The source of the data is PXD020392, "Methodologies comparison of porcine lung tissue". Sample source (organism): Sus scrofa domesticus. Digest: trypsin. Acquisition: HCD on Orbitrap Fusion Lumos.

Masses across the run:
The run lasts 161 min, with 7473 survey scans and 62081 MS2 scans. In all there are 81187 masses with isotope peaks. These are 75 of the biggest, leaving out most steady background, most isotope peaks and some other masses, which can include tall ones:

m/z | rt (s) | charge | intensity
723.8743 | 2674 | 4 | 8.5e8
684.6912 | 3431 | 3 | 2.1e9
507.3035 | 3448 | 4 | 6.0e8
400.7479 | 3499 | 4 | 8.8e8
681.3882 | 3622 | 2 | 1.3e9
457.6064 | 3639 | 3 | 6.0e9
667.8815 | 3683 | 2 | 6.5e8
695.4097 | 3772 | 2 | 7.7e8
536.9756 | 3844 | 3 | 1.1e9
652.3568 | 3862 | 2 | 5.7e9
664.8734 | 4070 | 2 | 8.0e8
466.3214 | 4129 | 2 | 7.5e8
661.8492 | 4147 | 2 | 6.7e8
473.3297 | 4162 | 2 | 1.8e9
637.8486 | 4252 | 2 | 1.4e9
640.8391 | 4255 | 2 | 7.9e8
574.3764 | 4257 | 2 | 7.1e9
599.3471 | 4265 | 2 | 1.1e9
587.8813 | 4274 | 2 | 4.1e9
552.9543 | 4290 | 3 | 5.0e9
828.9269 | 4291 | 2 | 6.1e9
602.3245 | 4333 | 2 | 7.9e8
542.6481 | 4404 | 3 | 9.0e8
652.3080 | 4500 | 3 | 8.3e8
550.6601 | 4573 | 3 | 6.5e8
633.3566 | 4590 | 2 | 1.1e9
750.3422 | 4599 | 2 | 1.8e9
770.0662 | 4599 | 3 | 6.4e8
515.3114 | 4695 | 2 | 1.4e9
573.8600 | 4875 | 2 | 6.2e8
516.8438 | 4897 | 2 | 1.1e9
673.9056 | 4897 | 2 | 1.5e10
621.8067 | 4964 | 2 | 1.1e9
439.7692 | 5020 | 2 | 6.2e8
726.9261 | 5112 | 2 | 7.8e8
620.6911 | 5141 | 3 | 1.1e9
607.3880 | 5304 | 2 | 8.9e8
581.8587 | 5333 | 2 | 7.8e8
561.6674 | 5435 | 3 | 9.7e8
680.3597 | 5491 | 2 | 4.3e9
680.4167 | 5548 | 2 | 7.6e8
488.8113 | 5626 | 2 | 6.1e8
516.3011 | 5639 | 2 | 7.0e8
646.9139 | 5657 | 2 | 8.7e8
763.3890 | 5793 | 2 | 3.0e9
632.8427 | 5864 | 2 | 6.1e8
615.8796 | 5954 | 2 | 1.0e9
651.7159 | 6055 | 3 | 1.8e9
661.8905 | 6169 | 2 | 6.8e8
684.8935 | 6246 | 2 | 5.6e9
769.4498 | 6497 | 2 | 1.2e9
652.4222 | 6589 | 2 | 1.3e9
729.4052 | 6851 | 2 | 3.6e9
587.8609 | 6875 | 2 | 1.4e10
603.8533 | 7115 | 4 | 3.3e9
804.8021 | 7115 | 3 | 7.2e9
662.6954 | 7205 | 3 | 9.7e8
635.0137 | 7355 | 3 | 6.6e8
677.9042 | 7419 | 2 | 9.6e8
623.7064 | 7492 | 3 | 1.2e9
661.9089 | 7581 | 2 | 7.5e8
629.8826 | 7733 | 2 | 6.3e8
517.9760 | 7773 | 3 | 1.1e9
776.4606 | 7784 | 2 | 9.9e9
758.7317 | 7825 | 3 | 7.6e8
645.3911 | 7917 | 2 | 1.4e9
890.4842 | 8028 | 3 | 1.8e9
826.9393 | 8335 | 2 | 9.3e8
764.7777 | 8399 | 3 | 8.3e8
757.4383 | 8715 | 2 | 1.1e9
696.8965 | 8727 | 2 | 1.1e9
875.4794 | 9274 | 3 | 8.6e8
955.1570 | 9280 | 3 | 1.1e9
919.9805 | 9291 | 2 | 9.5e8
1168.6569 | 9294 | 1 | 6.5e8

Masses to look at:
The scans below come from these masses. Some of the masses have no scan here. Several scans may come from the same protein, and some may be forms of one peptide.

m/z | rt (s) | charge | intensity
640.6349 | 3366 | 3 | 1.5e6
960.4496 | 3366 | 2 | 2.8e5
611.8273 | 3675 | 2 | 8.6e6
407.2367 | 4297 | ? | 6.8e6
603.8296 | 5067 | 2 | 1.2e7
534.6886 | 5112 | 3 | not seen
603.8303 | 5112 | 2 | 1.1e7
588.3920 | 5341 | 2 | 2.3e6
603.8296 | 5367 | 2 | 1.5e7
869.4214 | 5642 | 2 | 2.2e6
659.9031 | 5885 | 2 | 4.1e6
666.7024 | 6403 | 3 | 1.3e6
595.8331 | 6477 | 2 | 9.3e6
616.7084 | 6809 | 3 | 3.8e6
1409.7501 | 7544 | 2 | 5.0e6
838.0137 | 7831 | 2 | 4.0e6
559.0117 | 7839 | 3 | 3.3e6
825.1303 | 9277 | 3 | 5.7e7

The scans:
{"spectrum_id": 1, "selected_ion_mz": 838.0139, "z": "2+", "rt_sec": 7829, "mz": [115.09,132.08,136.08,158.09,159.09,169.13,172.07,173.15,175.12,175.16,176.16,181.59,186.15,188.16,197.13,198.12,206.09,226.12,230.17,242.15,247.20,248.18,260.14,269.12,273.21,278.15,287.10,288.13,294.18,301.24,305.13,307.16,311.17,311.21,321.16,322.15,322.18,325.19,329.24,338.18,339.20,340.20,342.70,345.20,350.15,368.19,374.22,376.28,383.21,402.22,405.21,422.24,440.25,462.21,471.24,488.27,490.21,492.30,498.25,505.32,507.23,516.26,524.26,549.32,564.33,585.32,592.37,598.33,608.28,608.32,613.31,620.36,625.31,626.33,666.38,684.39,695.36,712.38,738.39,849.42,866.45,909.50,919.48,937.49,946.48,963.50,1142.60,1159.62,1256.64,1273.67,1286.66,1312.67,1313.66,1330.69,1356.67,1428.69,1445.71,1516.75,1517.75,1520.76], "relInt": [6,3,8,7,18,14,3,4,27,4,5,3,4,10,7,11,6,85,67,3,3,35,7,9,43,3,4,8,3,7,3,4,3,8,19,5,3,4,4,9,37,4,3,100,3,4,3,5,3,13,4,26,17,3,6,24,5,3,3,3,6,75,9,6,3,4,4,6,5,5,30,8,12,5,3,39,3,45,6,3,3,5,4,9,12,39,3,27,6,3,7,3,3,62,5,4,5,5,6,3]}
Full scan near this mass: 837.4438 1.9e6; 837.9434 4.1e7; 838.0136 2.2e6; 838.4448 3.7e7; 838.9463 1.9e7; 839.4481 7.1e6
Peak identities: y1 +K[TMT6plex] = 376.28, y2 +E = 505.32, y9(2+) = 592.37, b1 +[TMT6plex]-V = 329.24, b2 +Y = 492.30, b3 +G = 549.32, b4 +A = 620.36, a1 = 301.24, Y immonium = 136.08, intact tag = 230.17
Leading candidate: [TMT6plex]-VYGAPLLQVEK[TMT6plex] [fairly high, 90%]

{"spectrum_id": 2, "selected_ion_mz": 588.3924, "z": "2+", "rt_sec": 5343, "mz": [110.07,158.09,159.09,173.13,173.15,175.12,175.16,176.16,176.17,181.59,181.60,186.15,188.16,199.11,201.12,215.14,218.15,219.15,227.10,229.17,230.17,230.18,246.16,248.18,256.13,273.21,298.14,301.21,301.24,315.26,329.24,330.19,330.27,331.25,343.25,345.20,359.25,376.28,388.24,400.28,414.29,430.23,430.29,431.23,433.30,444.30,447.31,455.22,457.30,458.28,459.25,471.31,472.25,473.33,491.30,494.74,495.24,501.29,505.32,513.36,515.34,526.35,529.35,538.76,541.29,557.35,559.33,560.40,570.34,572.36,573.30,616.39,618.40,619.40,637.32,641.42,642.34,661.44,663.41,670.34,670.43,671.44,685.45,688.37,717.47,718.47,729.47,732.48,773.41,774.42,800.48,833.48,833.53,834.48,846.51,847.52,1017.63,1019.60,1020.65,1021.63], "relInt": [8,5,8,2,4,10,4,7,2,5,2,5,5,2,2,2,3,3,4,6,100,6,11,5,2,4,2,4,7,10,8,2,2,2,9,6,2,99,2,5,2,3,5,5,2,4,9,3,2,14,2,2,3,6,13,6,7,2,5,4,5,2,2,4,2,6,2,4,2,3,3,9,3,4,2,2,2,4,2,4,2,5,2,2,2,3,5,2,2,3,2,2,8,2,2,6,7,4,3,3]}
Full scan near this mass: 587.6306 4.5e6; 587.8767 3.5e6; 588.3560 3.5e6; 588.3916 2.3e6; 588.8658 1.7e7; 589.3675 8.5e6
Peak identities: y1 +K[TMT6plex] = 376.28, y2 +A = 447.31, y3 +I = 560.40, y4 +T = 661.44, y5 +A = 732.48, y6 +T = 833.53, b1 +[TMT6plex]-I = 343.25, b2 +T = 444.30, b3 +A = 515.34, b4 +T = 616.39, b5 +I = 729.47, y1-17 = 359.25, y2-17 = 430.29, a1 = 315.26, intact tag = 230.17
Leading candidate: [TMT6plex]-ITATIAK[TMT6plex] [high, 99%]

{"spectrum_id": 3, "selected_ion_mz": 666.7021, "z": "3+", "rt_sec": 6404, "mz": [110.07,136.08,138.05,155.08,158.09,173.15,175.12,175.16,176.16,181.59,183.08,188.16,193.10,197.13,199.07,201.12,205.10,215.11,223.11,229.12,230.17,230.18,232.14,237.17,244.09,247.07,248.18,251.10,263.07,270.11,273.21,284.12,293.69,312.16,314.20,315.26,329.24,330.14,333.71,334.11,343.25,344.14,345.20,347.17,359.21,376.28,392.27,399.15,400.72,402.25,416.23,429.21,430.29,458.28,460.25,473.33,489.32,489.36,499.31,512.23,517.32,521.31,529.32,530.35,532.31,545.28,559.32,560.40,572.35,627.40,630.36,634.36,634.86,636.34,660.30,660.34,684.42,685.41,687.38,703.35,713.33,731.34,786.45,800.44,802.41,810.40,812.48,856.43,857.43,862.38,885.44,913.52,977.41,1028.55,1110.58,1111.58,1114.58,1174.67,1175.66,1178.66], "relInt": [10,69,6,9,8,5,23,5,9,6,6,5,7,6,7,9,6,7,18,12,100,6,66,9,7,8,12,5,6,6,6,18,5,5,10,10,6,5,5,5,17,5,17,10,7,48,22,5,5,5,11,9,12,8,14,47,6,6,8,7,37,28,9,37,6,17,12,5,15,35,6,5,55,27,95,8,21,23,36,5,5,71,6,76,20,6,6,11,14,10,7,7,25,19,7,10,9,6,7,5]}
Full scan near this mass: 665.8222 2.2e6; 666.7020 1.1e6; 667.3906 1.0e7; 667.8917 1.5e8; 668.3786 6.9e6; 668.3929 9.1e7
Peak identities: y1 +K[TMT6plex] = 376.28, y2 +P = 473.33, y2(2+) = 237.17, y3 +G = 530.35, y4 +P = 627.40, y4(2+) = 314.20, y5 +G = 684.42, y7 +GA = 812.48, b1 +[TMT6plex]-I = 343.25, b2 +S = 430.29, b3 +S = 517.32, b5 +PA = 685.41, b6 +D = 800.44, b7 +L = 913.52, b8 +D = 1028.55, b3-18 = 499.31, a1 = 315.26, a3 = 489.32, PAD internal = 284.12, DLD internal = 344.14, PADLD internal = 512.23, intact tag = 230.17
Leading candidate: [TMT6plex]-ISSPADLDASGAGPGPK[TMT6plex] [high, 99%]

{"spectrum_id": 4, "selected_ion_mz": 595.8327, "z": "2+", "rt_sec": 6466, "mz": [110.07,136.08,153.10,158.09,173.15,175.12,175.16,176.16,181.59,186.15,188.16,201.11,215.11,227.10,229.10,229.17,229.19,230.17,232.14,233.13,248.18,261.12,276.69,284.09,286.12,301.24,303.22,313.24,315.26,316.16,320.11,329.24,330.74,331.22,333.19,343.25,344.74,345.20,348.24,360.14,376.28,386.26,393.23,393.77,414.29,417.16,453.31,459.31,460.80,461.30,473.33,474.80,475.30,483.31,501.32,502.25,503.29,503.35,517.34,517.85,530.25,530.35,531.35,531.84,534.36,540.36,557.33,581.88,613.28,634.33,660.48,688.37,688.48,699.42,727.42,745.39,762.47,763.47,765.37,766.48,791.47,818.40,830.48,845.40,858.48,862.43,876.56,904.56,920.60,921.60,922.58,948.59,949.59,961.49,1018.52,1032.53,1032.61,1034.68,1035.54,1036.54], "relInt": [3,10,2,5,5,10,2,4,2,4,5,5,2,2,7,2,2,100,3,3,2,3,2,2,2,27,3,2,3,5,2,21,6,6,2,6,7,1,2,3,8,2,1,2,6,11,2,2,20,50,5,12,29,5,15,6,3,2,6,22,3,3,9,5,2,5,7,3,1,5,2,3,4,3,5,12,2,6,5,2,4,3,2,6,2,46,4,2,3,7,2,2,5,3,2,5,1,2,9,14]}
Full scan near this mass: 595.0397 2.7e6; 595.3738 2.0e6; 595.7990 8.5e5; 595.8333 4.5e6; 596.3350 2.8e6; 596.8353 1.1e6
Peak identities: y1 +R = 175.12, y2 +G = 232.14, y3 +T = 333.19, y5 +GI = 503.29, y6 +M = 634.33, y7 +M = 765.37, y8 +P = 862.43, b1 +[TMT6plex]-V = 329.24, b3 +PM = 557.33, b4 +M = 688.37, b5 +G = 745.39, b6 +I = 858.48, y1-17 = 158.09, y2-17 = 215.11, y3-17 = 316.16, y8-17 = 845.40, a1 = 301.24, a6 = 830.48, MMG internal = 320.11, PMM internal = 360.14, PMMG internal = 417.16, PMMGI internal = 530.25, intact tag = 230.17
Leading candidate: [TMT6plex]-VPMMGITGR [high, 99%]

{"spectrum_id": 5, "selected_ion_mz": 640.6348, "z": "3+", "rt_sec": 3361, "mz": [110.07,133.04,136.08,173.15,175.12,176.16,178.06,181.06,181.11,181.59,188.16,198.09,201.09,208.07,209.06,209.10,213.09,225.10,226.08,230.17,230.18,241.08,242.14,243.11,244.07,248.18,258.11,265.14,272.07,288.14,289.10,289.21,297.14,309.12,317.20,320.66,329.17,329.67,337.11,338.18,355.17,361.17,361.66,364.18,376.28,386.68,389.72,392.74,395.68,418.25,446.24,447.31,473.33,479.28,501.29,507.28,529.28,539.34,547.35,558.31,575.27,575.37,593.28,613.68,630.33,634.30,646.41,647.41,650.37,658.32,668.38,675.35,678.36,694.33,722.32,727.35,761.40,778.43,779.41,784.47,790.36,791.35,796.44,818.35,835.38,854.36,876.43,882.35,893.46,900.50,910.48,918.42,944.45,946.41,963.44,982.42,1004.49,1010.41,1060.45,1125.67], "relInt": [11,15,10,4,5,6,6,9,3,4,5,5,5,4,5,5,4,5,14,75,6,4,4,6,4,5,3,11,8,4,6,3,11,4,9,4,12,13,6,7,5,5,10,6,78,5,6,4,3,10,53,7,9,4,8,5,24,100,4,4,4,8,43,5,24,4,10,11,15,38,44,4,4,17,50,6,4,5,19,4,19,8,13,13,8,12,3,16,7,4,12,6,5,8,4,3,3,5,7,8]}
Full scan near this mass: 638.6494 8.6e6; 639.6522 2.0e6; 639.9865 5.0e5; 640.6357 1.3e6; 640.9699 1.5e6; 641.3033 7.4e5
Peak identities: y1 +K[TMT6plex] = 376.28, y2 +Y = 539.34, y3 +E = 668.38, y4 +Q = 796.44, y5 +N = 910.48, b1 +[TMT6plex]-S = 317.20, b2 +E = 446.24, b3 +M[Oxidation] = 593.28, b4 +E = 722.32, b5 +C[Carbamidomethyl] = 882.35, b6 +Q = 1010.41, y3-18 = 650.37, y4-18 = 778.43, y4-17 = 779.41, y4-18(2+) = 389.72, y5-17 = 893.46, b3-64 = 529.28, b3-18 = 575.27, b4-64 = 658.32, b5-64 = 818.35, b6-64 = 946.41, b7-64 = 1060.45, a1 = 289.21, a2 = 418.25, a4 = 694.33, a5 = 854.36, a6 = 982.42, QN internal = 243.11, QE internal = 258.11, C[Carbamidomethyl]Q internal = 289.10, C(cam) immonium = 133.04, Y immonium = 136.08, intact tag = 230.17
Leading candidate: [TMT6plex]-SEM[Oxidation]EC[Carbamidomethyl]QNQEYK[TMT6plex] [high, 99%]

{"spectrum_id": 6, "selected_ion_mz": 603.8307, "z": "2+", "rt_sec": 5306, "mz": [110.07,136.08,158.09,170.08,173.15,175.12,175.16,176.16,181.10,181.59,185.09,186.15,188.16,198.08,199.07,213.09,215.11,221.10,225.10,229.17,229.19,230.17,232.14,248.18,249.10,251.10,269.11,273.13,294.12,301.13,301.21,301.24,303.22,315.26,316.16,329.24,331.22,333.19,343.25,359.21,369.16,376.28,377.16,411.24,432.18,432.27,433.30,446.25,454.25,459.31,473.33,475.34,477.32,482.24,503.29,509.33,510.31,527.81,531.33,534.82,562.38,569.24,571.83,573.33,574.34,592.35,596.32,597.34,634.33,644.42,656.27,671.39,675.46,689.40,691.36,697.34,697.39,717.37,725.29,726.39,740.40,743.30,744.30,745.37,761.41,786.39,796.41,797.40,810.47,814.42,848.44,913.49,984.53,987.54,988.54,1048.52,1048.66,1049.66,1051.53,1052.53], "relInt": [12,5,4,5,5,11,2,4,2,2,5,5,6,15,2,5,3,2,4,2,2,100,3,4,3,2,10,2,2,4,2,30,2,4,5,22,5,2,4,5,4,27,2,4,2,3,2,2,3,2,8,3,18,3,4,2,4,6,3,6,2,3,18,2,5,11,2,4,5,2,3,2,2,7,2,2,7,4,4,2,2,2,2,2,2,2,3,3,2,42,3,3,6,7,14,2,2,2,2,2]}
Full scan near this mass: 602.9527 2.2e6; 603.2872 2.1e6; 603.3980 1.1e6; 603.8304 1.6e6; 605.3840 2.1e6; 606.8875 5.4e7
Compared with scan 4, this peptide measures about 16.00 Da heavier. The peaks in common include scan 4's b1, y1, y2, y3, y5 and y6. Shifted by that mass: that scan's b3 to 573.33.
Peak identities: y1 +R = 175.12, y2 +G = 232.14, y3 +T = 333.19, y5 +GI = 503.29, y6 +M = 634.33, b1 +[TMT6plex]-V = 329.24, b3 +PM[Oxidation] = 573.33, y1-17 = 158.09, y2-17 = 215.11, y3-17 = 316.16, y7-64 = 717.37, y8-64 = 814.42, b3-64 = 509.33, b5-64 = 697.39, b6-64 = 810.47, a1 = 301.24, precursor-64(2+) = 571.83, intact tag = 230.17
Leading candidate: [TMT6plex]-VPM[Oxidation]MGITGR [fairly high, 90%]

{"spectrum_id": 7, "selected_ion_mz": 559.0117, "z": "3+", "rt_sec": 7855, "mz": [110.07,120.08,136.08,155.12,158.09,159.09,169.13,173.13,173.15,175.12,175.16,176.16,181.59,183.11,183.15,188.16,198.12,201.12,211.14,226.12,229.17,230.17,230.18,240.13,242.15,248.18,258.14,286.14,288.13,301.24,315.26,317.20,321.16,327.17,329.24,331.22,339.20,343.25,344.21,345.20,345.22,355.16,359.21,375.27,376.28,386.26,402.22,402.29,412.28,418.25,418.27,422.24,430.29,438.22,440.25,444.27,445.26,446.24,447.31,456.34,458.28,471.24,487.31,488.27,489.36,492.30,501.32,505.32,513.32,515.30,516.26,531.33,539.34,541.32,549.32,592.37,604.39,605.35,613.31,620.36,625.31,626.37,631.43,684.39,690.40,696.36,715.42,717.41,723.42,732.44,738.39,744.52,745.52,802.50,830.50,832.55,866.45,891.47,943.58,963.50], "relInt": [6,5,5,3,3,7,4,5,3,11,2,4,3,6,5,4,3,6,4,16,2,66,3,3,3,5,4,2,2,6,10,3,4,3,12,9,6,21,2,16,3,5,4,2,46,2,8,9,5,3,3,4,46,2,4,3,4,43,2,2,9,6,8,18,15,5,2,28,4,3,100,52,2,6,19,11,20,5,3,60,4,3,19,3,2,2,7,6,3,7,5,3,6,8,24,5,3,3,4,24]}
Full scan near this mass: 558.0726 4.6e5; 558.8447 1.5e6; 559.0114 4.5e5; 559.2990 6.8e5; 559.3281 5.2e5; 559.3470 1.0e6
Same neutral mass as scan 1, in a different charge state and at about the same time. The peaks in common include scan 1's b1, b2, b3, b4, y1, y2 and y9(2+).
Peak identities: y1 +K[TMT6plex] = 376.28, y2 +E = 505.32, y3 +V = 604.39, y4 +Q = 732.44, y9(2+) = 592.37, b1 +[TMT6plex]-V = 329.24, b2 +Y = 492.30, b3 +G = 549.32, b4 +A = 620.36, b5 +P = 717.41, b6 +L = 830.50, b7 +L = 943.58, y2-18 = 487.31, y4-17 = 715.42, a1 = 301.24, a6 = 802.50, GAP internal = 226.12, GAPL internal = 339.20, Y immonium = 136.08, intact tag = 230.17
Leading candidate: [TMT6plex]-VYGAPLLQVEK[TMT6plex] [high, 99%]

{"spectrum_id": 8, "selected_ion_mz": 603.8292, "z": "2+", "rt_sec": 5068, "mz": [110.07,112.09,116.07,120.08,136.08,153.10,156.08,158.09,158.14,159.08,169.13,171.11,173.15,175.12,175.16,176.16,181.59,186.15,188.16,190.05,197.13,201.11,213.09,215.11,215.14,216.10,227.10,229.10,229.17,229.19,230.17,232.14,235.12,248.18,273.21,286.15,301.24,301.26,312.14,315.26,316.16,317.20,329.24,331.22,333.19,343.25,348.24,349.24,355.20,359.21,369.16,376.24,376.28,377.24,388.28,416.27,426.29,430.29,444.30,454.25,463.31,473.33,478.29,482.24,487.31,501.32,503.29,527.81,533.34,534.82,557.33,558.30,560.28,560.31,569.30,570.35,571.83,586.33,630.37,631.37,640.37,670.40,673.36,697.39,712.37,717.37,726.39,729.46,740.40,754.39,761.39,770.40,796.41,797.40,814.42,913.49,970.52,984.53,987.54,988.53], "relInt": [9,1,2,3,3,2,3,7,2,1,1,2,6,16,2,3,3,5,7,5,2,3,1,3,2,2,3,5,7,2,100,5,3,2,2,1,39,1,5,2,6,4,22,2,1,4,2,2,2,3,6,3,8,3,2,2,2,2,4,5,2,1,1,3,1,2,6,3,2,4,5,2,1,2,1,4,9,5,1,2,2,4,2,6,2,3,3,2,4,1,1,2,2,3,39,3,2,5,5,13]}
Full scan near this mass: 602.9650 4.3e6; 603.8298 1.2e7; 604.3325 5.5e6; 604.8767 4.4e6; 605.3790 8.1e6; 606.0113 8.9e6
The same precursor as scan 6, but 4 min earlier. A modification may sit on another residue here, which would move the fragments between the two sites. Shared peaks include scan 6's b1, y1, y2, y3 and y5.
Peak identities: y1 +R = 175.12, y2 +G = 232.14, y3 +T = 333.19, y5 +GI = 503.29, b1 +[TMT6plex]-V = 329.24, b2 +P = 426.29, b3 +M = 557.33, b5 +M[Oxidation]G = 761.39, y1-17 = 158.09, y2-17 = 215.11, y3-17 = 316.16, y6-64 = 586.33, y7-64 = 717.37, y8-64 = 814.42, b4-64 = 640.37, b5-64 = 697.39, a1 = 301.24, precursor-64(2+) = 571.83, R-17 immonium = 112.09, intact tag = 230.17
Leading candidate: [TMT6plex]-VPMM[Oxidation]GITGR [fairly high, 95%]

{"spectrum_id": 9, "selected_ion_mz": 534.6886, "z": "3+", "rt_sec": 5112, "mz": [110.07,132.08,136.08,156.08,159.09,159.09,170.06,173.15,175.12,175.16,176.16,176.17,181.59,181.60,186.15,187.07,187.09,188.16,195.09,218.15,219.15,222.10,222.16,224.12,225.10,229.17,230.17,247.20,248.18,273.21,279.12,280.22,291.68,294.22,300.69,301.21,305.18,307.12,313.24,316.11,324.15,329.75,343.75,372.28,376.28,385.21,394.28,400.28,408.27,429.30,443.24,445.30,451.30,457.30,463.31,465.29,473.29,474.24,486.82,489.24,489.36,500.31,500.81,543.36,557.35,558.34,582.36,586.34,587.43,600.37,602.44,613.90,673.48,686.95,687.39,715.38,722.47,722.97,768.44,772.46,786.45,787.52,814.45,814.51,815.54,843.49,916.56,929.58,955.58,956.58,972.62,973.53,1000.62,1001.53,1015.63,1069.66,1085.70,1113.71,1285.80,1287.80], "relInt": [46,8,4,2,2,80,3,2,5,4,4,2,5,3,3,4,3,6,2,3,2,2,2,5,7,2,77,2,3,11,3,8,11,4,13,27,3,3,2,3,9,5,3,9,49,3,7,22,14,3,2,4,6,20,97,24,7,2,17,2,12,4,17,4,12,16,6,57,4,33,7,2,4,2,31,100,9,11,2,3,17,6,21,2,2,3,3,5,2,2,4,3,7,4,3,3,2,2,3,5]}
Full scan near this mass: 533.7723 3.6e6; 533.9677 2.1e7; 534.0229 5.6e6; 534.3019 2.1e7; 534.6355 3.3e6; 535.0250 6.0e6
Peak identities: y1 +K[TMT6plex] = 376.28, y2 +I = 489.36, y3 +L = 602.44, y4 +A = 673.48, y5 +N = 787.52, y6 +E = 916.56, y7 +V = 1015.63, b1 +[TMT6plex]-K[TMT6plex] = 587.43, b1(2+) = 294.22, b2(2+) +V = 343.75, b3 +E = 815.54, b3(2+) = 408.27, b4 +N = 929.58, b4(2+) = 465.29, b5 +A = 1000.62, b5(2+) = 500.81, b6 +L = 1113.71, b6(2+) = 557.35, b7(2+) +I = 613.90, a5 = 972.62, a6 = 1085.70, intact tag = 230.17
Leading candidate: [TMT6plex]-K[TMT6plex]VENALIK[TMT6plex] [fairly high, 90%]
Probable co-eluting peptide: [TMT6plex]-AVGEEVWHSK[TMT6plex], charge 3, m/z 533.97; its peaks: b2 = 400.28, b3 = 457.30, y2 = 463.31, b4 = 586.34, y3 = 600.37, b5 = 715.38, b6 = 814.45

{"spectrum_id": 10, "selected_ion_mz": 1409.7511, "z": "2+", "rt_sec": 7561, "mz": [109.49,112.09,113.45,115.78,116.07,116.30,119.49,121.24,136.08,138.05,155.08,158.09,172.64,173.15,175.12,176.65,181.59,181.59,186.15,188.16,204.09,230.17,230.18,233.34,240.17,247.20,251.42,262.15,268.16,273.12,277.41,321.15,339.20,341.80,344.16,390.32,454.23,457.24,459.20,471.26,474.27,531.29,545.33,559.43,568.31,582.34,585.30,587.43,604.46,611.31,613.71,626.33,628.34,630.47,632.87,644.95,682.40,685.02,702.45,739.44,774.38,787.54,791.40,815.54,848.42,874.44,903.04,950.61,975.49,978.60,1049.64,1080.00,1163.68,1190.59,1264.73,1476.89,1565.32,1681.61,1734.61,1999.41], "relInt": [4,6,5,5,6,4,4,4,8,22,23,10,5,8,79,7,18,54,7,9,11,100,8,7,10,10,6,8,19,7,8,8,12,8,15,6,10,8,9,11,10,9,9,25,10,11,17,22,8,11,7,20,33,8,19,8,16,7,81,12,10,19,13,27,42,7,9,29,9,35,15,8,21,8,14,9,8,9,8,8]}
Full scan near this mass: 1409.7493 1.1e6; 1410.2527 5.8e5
Peak identities: none made
Leading candidate: unidentified

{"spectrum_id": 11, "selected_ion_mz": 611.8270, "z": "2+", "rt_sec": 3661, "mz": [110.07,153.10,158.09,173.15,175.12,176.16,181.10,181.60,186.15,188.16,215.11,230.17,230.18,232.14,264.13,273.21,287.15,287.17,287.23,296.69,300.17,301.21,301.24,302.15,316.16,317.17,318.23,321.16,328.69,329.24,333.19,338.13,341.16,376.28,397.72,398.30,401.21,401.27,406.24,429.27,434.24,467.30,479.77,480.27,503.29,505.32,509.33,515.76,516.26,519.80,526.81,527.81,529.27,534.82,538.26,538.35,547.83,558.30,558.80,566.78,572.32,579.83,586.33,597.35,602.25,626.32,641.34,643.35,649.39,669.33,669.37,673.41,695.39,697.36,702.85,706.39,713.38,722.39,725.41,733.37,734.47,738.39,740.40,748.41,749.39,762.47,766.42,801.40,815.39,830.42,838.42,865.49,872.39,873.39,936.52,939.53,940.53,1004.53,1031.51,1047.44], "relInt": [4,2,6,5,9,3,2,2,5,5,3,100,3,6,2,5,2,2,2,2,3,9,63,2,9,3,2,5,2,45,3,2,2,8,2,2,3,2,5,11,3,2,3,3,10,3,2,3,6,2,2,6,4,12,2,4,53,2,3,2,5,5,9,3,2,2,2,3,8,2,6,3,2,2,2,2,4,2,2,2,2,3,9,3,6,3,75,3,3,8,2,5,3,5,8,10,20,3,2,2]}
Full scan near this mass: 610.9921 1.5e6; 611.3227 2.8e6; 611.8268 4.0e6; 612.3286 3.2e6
Compared with scan 6, this peptide measures about 15.99 Da heavier. Recurring here: that scan's b1, y1, y2, y3 and y5.
Peak identities: y1 +R = 175.12, y2 +G = 232.14, y3 +T = 333.19, y5 +GI = 503.29, b1 +[TMT6plex]-V = 329.24, y1-17 = 158.09, y2-17 = 215.11, y3-17 = 316.16, y6-64 = 586.33, y7-64 = 733.37, y8-64 = 830.42, b3-64 = 509.33, b5-64 = 713.38, a1 = 301.24, a2 = 398.30, precursor-64(2+) = 579.83, intact tag = 230.17
Leading candidate: [TMT6plex]-VPM[Oxidation]M[Oxidation]GITGR [high, 98%]

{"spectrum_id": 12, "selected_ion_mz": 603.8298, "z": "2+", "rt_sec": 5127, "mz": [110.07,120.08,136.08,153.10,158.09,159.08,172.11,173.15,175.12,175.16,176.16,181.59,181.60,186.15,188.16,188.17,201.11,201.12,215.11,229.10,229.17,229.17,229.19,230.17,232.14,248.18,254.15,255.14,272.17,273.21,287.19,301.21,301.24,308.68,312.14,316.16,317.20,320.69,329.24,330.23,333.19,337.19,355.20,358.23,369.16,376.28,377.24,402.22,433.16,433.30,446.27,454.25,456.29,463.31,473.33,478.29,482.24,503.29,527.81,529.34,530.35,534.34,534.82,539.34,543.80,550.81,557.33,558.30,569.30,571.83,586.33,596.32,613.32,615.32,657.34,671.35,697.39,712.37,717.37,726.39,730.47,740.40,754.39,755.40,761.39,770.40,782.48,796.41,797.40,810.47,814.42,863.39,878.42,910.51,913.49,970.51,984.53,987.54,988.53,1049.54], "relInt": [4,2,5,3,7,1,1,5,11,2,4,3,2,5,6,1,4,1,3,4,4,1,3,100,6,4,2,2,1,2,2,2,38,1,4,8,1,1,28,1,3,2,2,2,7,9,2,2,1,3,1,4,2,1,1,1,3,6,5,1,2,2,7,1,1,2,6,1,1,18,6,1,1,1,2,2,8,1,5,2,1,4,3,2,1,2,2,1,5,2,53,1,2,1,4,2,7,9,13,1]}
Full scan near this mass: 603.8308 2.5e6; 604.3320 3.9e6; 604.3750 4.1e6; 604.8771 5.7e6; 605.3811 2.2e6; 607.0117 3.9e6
Same precursor as scan 8. The peaks in common include that scan's b1, b3, b5, y1, y2, y3 and y5.
Peak identities: y1 +R = 175.12, y2 +G = 232.14, y3 +T = 333.19, y4 +I = 446.27, y5 +G = 503.29, y8 +PMM[Oxidation] = 878.42, b1 +[TMT6plex]-V = 329.24, b3 +PM = 557.33, b5 +M[Oxidation]G = 761.39, y1-17 = 158.09, y2-17 = 215.11, y3-17 = 316.16, y6-64 = 586.33, y7-64 = 717.37, y8-64 = 814.42, b5-64 = 697.39, b6-64 = 810.47, a1 = 301.24, a3 = 529.34, precursor-64(2+) = 571.83, PMM[Oxidation]G internal = 433.16, intact tag = 230.17
Leading candidate: [TMT6plex]-VPMM[Oxidation]GITGR [fairly high, 95%]

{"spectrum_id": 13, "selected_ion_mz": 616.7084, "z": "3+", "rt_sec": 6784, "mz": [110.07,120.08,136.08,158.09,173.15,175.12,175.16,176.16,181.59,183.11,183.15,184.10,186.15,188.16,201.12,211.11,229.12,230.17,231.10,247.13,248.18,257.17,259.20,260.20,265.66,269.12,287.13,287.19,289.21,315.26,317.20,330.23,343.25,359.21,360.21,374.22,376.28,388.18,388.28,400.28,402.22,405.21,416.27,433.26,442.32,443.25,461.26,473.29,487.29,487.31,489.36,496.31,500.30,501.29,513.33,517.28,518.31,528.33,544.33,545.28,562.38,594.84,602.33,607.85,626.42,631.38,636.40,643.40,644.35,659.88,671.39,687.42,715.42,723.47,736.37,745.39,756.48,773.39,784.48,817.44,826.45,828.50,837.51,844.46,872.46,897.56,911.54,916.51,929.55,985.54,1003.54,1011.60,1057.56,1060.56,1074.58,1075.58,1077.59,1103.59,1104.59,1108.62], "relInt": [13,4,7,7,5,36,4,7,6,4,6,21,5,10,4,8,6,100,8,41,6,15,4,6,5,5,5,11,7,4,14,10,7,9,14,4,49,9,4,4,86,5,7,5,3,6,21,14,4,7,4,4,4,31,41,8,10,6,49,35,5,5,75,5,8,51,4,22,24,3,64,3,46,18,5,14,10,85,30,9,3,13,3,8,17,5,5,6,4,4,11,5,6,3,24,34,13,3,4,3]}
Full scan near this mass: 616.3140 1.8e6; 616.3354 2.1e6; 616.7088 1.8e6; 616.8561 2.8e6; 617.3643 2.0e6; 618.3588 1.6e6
Peak identities: y1 +K[TMT6plex] = 376.28, y2 +H = 513.33, y2(2+) = 257.17, y3 +L = 626.42, y4 +P = 723.47, y5 +N = 837.51, b1 +[TMT6plex]-G = 287.19, b2 +S = 374.22, b3 +S = 461.26, b5 +PL = 671.39, b6 +I = 784.48, b7 +L = 897.56, b8 +N = 1011.60, y2-17 = 496.31, b3-18 = 443.25, b9-17 = 1108.62, a1 = 259.20, a3 = 433.26, a5 = 643.40, a6 = 756.48, H immonium = 110.07, intact tag = 230.17
Leading candidate: [TMT6plex]-GSSPLILNNPLHK[TMT6plex] [high, 99%]
Probable co-eluting peptide: [TMT6plex]-SVADLITER, charge 2, m/z 616.86; its peaks: y1 = 175.12, y3 = 405.21, b2 = 416.27, b3 = 487.31, b4 = 602.33, y5 = 631.38, b5 = 715.42, y7 = 817.44, b6 = 828.50, y8 = 916.51, b7 = 929.55

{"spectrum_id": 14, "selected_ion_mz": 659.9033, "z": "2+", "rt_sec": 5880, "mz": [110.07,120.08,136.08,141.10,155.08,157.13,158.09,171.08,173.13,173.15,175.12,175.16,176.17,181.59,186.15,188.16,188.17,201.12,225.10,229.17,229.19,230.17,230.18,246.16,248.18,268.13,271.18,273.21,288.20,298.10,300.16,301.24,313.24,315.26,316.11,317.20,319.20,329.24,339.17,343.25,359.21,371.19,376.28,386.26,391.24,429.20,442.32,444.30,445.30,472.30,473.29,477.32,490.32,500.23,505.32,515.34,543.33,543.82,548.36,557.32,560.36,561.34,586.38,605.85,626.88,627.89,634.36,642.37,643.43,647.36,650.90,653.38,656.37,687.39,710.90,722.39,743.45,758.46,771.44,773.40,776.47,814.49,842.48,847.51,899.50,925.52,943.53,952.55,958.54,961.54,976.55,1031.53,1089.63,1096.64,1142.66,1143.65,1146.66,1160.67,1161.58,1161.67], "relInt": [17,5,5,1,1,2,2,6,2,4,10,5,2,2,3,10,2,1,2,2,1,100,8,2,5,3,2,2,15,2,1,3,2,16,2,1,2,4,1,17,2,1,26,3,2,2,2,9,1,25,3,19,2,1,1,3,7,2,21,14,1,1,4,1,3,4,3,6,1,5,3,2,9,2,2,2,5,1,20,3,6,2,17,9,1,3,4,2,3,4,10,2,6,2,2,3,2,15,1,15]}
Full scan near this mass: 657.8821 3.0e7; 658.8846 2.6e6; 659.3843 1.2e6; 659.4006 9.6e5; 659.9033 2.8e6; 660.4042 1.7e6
Peak identities: y1 +K[TMT6plex] = 376.28, y2 +T = 477.32, y3 +A = 548.36, y5 +DI = 776.47, y6 +A = 847.51, y7 +E = 976.55, b1 +[TMT6plex]-L = 343.25, b2 +E = 472.30, b3 +A = 543.33, b5 +DI = 771.44, b6 +A = 842.48, b7 +T = 943.53, y4-18 = 643.43, y5-18 = 758.46, y7-18 = 958.54, b7-18 = 925.52, a1 = 315.26, a2 = 444.30, a3 = 515.34, a5 = 743.45, a6 = 814.49, precursor-18(2+) = 650.90, EAD-18 internal = 298.10, ADI internal = 300.16, EAD internal = 316.11, ADIA internal = 371.19, EADI internal = 429.20, intact tag = 230.17
Leading candidate: [TMT6plex]-LEADIATK[TMT6plex] [high, 99%]

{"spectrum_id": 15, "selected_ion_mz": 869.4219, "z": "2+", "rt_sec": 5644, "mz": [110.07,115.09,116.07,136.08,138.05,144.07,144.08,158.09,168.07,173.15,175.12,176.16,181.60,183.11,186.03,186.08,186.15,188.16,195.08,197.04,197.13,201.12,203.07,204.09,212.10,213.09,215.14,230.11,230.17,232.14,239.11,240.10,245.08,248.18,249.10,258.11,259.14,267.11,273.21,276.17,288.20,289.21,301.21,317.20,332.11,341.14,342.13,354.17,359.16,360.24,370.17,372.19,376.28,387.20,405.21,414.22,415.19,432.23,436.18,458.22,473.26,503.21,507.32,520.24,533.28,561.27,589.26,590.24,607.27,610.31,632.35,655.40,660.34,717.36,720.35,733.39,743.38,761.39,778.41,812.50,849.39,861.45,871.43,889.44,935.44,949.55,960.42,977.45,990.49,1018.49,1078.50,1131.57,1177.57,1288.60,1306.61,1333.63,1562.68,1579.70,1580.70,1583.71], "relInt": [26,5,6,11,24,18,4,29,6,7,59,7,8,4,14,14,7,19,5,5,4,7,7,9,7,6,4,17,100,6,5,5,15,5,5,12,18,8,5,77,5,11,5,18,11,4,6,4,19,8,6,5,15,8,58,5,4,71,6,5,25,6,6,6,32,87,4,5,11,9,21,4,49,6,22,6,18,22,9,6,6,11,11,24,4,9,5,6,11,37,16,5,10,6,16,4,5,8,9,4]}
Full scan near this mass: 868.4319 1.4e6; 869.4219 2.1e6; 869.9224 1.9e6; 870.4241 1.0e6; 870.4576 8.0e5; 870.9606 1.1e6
Peak identities: y1 +R = 175.12, y2 +T = 276.17, y3 +E = 405.21, y4 +D = 520.24, y5 +S = 607.27, y6 +I = 720.35, y7 +E = 849.39, y8 +Q = 977.45, y9 +T = 1078.50, y10 +V = 1177.57, y11 +E = 1306.61, b1 +[TMT6plex]-S = 317.20, b2 +D = 432.23, b3 +E = 561.27, b4 +V = 660.34, b5 +T = 761.39, b6 +Q = 889.44, b7 +E = 1018.49, b8 +I = 1131.57, b10 +SD = 1333.63, y1-17 = 158.09, y2-17 = 259.14, y3-18 = 387.20, y4-17 = 503.21, y5-18 = 589.26, y5-17 = 590.24, y8-17 = 960.42, y11-18 = 1288.60, b2-18 = 414.22, b5-18 = 743.38, b6-18 = 871.43, a1 = 289.21, a3 = 533.28, a4 = 632.35, a5 = 733.39, a6 = 861.45, a7 = 990.49, VT-18 internal = 183.11, VT internal = 201.12, SD internal = 203.07, TQ-18 internal = 212.10, TQ internal = 230.11, QE-18 internal = 240.10, DE internal = 245.08, QE internal = 258.11, SDE internal = 332.11, TQE-18 internal = 341.14, TQE internal = 359.16, EVTQ internal = 458.22, intact tag = 230.17
Leading candidate: [TMT6plex]-SDEVTQEISDETR [high, 99%]

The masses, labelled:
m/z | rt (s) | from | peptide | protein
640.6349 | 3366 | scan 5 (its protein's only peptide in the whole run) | [TMT6plex]-SEM[Oxidation]EC[Carbamidomethyl]QNQEYK[TMT6plex] | KRT15 (or a close relative) (rests on one peptide)
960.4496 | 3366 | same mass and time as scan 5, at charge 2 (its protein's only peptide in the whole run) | [TMT6plex]-SEM[Oxidation]EC[Carbamidomethyl]QNQEYK[TMT6plex] | KRT15 (or a close relative) (rests on one peptide)
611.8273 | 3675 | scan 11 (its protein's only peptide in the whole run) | [TMT6plex]-VPM[Oxidation]M[Oxidation]GITGR | Alpha-1-antichymotrypsin (A0A480Y8T9) (rests on one peptide)
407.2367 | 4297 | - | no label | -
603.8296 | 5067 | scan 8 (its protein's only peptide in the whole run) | [TMT6plex]-VPMM[Oxidation]GITGR | Alpha-1-antichymotrypsin (A0A480Y8T9) (rests on one peptide)
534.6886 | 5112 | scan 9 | [TMT6plex]-K[TMT6plex]VENALIK[TMT6plex] | -
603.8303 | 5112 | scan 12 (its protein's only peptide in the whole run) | [TMT6plex]-VPMM[Oxidation]GITGR | Alpha-1-antichymotrypsin (A0A480Y8T9) (rests on one peptide)
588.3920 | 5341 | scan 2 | [TMT6plex]-ITATIAK[TMT6plex] | MAP4K5
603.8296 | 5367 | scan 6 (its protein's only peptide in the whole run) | [TMT6plex]-VPM[Oxidation]MGITGR | Alpha-1-antichymotrypsin (A0A480Y8T9) (rests on one peptide)
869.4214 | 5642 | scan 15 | [TMT6plex]-SDEVTQEISDETR | MAP4K5
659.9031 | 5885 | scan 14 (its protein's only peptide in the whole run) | [TMT6plex]-LEADIATK[TMT6plex] | E3 ubiquitin-protein ligase TRIM21 (A0A8D1LZF7) (rests on one peptide)
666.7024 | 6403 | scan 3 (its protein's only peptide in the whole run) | [TMT6plex]-ISSPADLDASGAGPGPK[TMT6plex] | Guanine nucleotide exchange factor VAV2 (A0A480Z8U9) (rests on one peptide)
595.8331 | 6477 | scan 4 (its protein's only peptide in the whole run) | [TMT6plex]-VPMMGITGR | Alpha-1-antichymotrypsin (A0A480Y8T9) (rests on one peptide)
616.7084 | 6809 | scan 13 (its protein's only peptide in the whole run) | [TMT6plex]-GSSPLILNNPLHK[TMT6plex] | Dual oxidase maturation factor 2 (A0A8D1KI98) (rests on one peptide)
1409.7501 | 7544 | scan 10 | no label | -
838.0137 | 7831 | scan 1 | [TMT6plex]-VYGAPLLQVEK[TMT6plex] | MGAT1
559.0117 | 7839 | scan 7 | [TMT6plex]-VYGAPLLQVEK[TMT6plex] | MGAT1
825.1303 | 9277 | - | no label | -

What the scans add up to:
- Scans 2 and 15: 2 peptides of Mitogen-activated protein kinase kinase kinase kinase (MAP4K5, A0A0B8RSM3). These scans cover residues 98-104 and 730-742 of its 779 residues.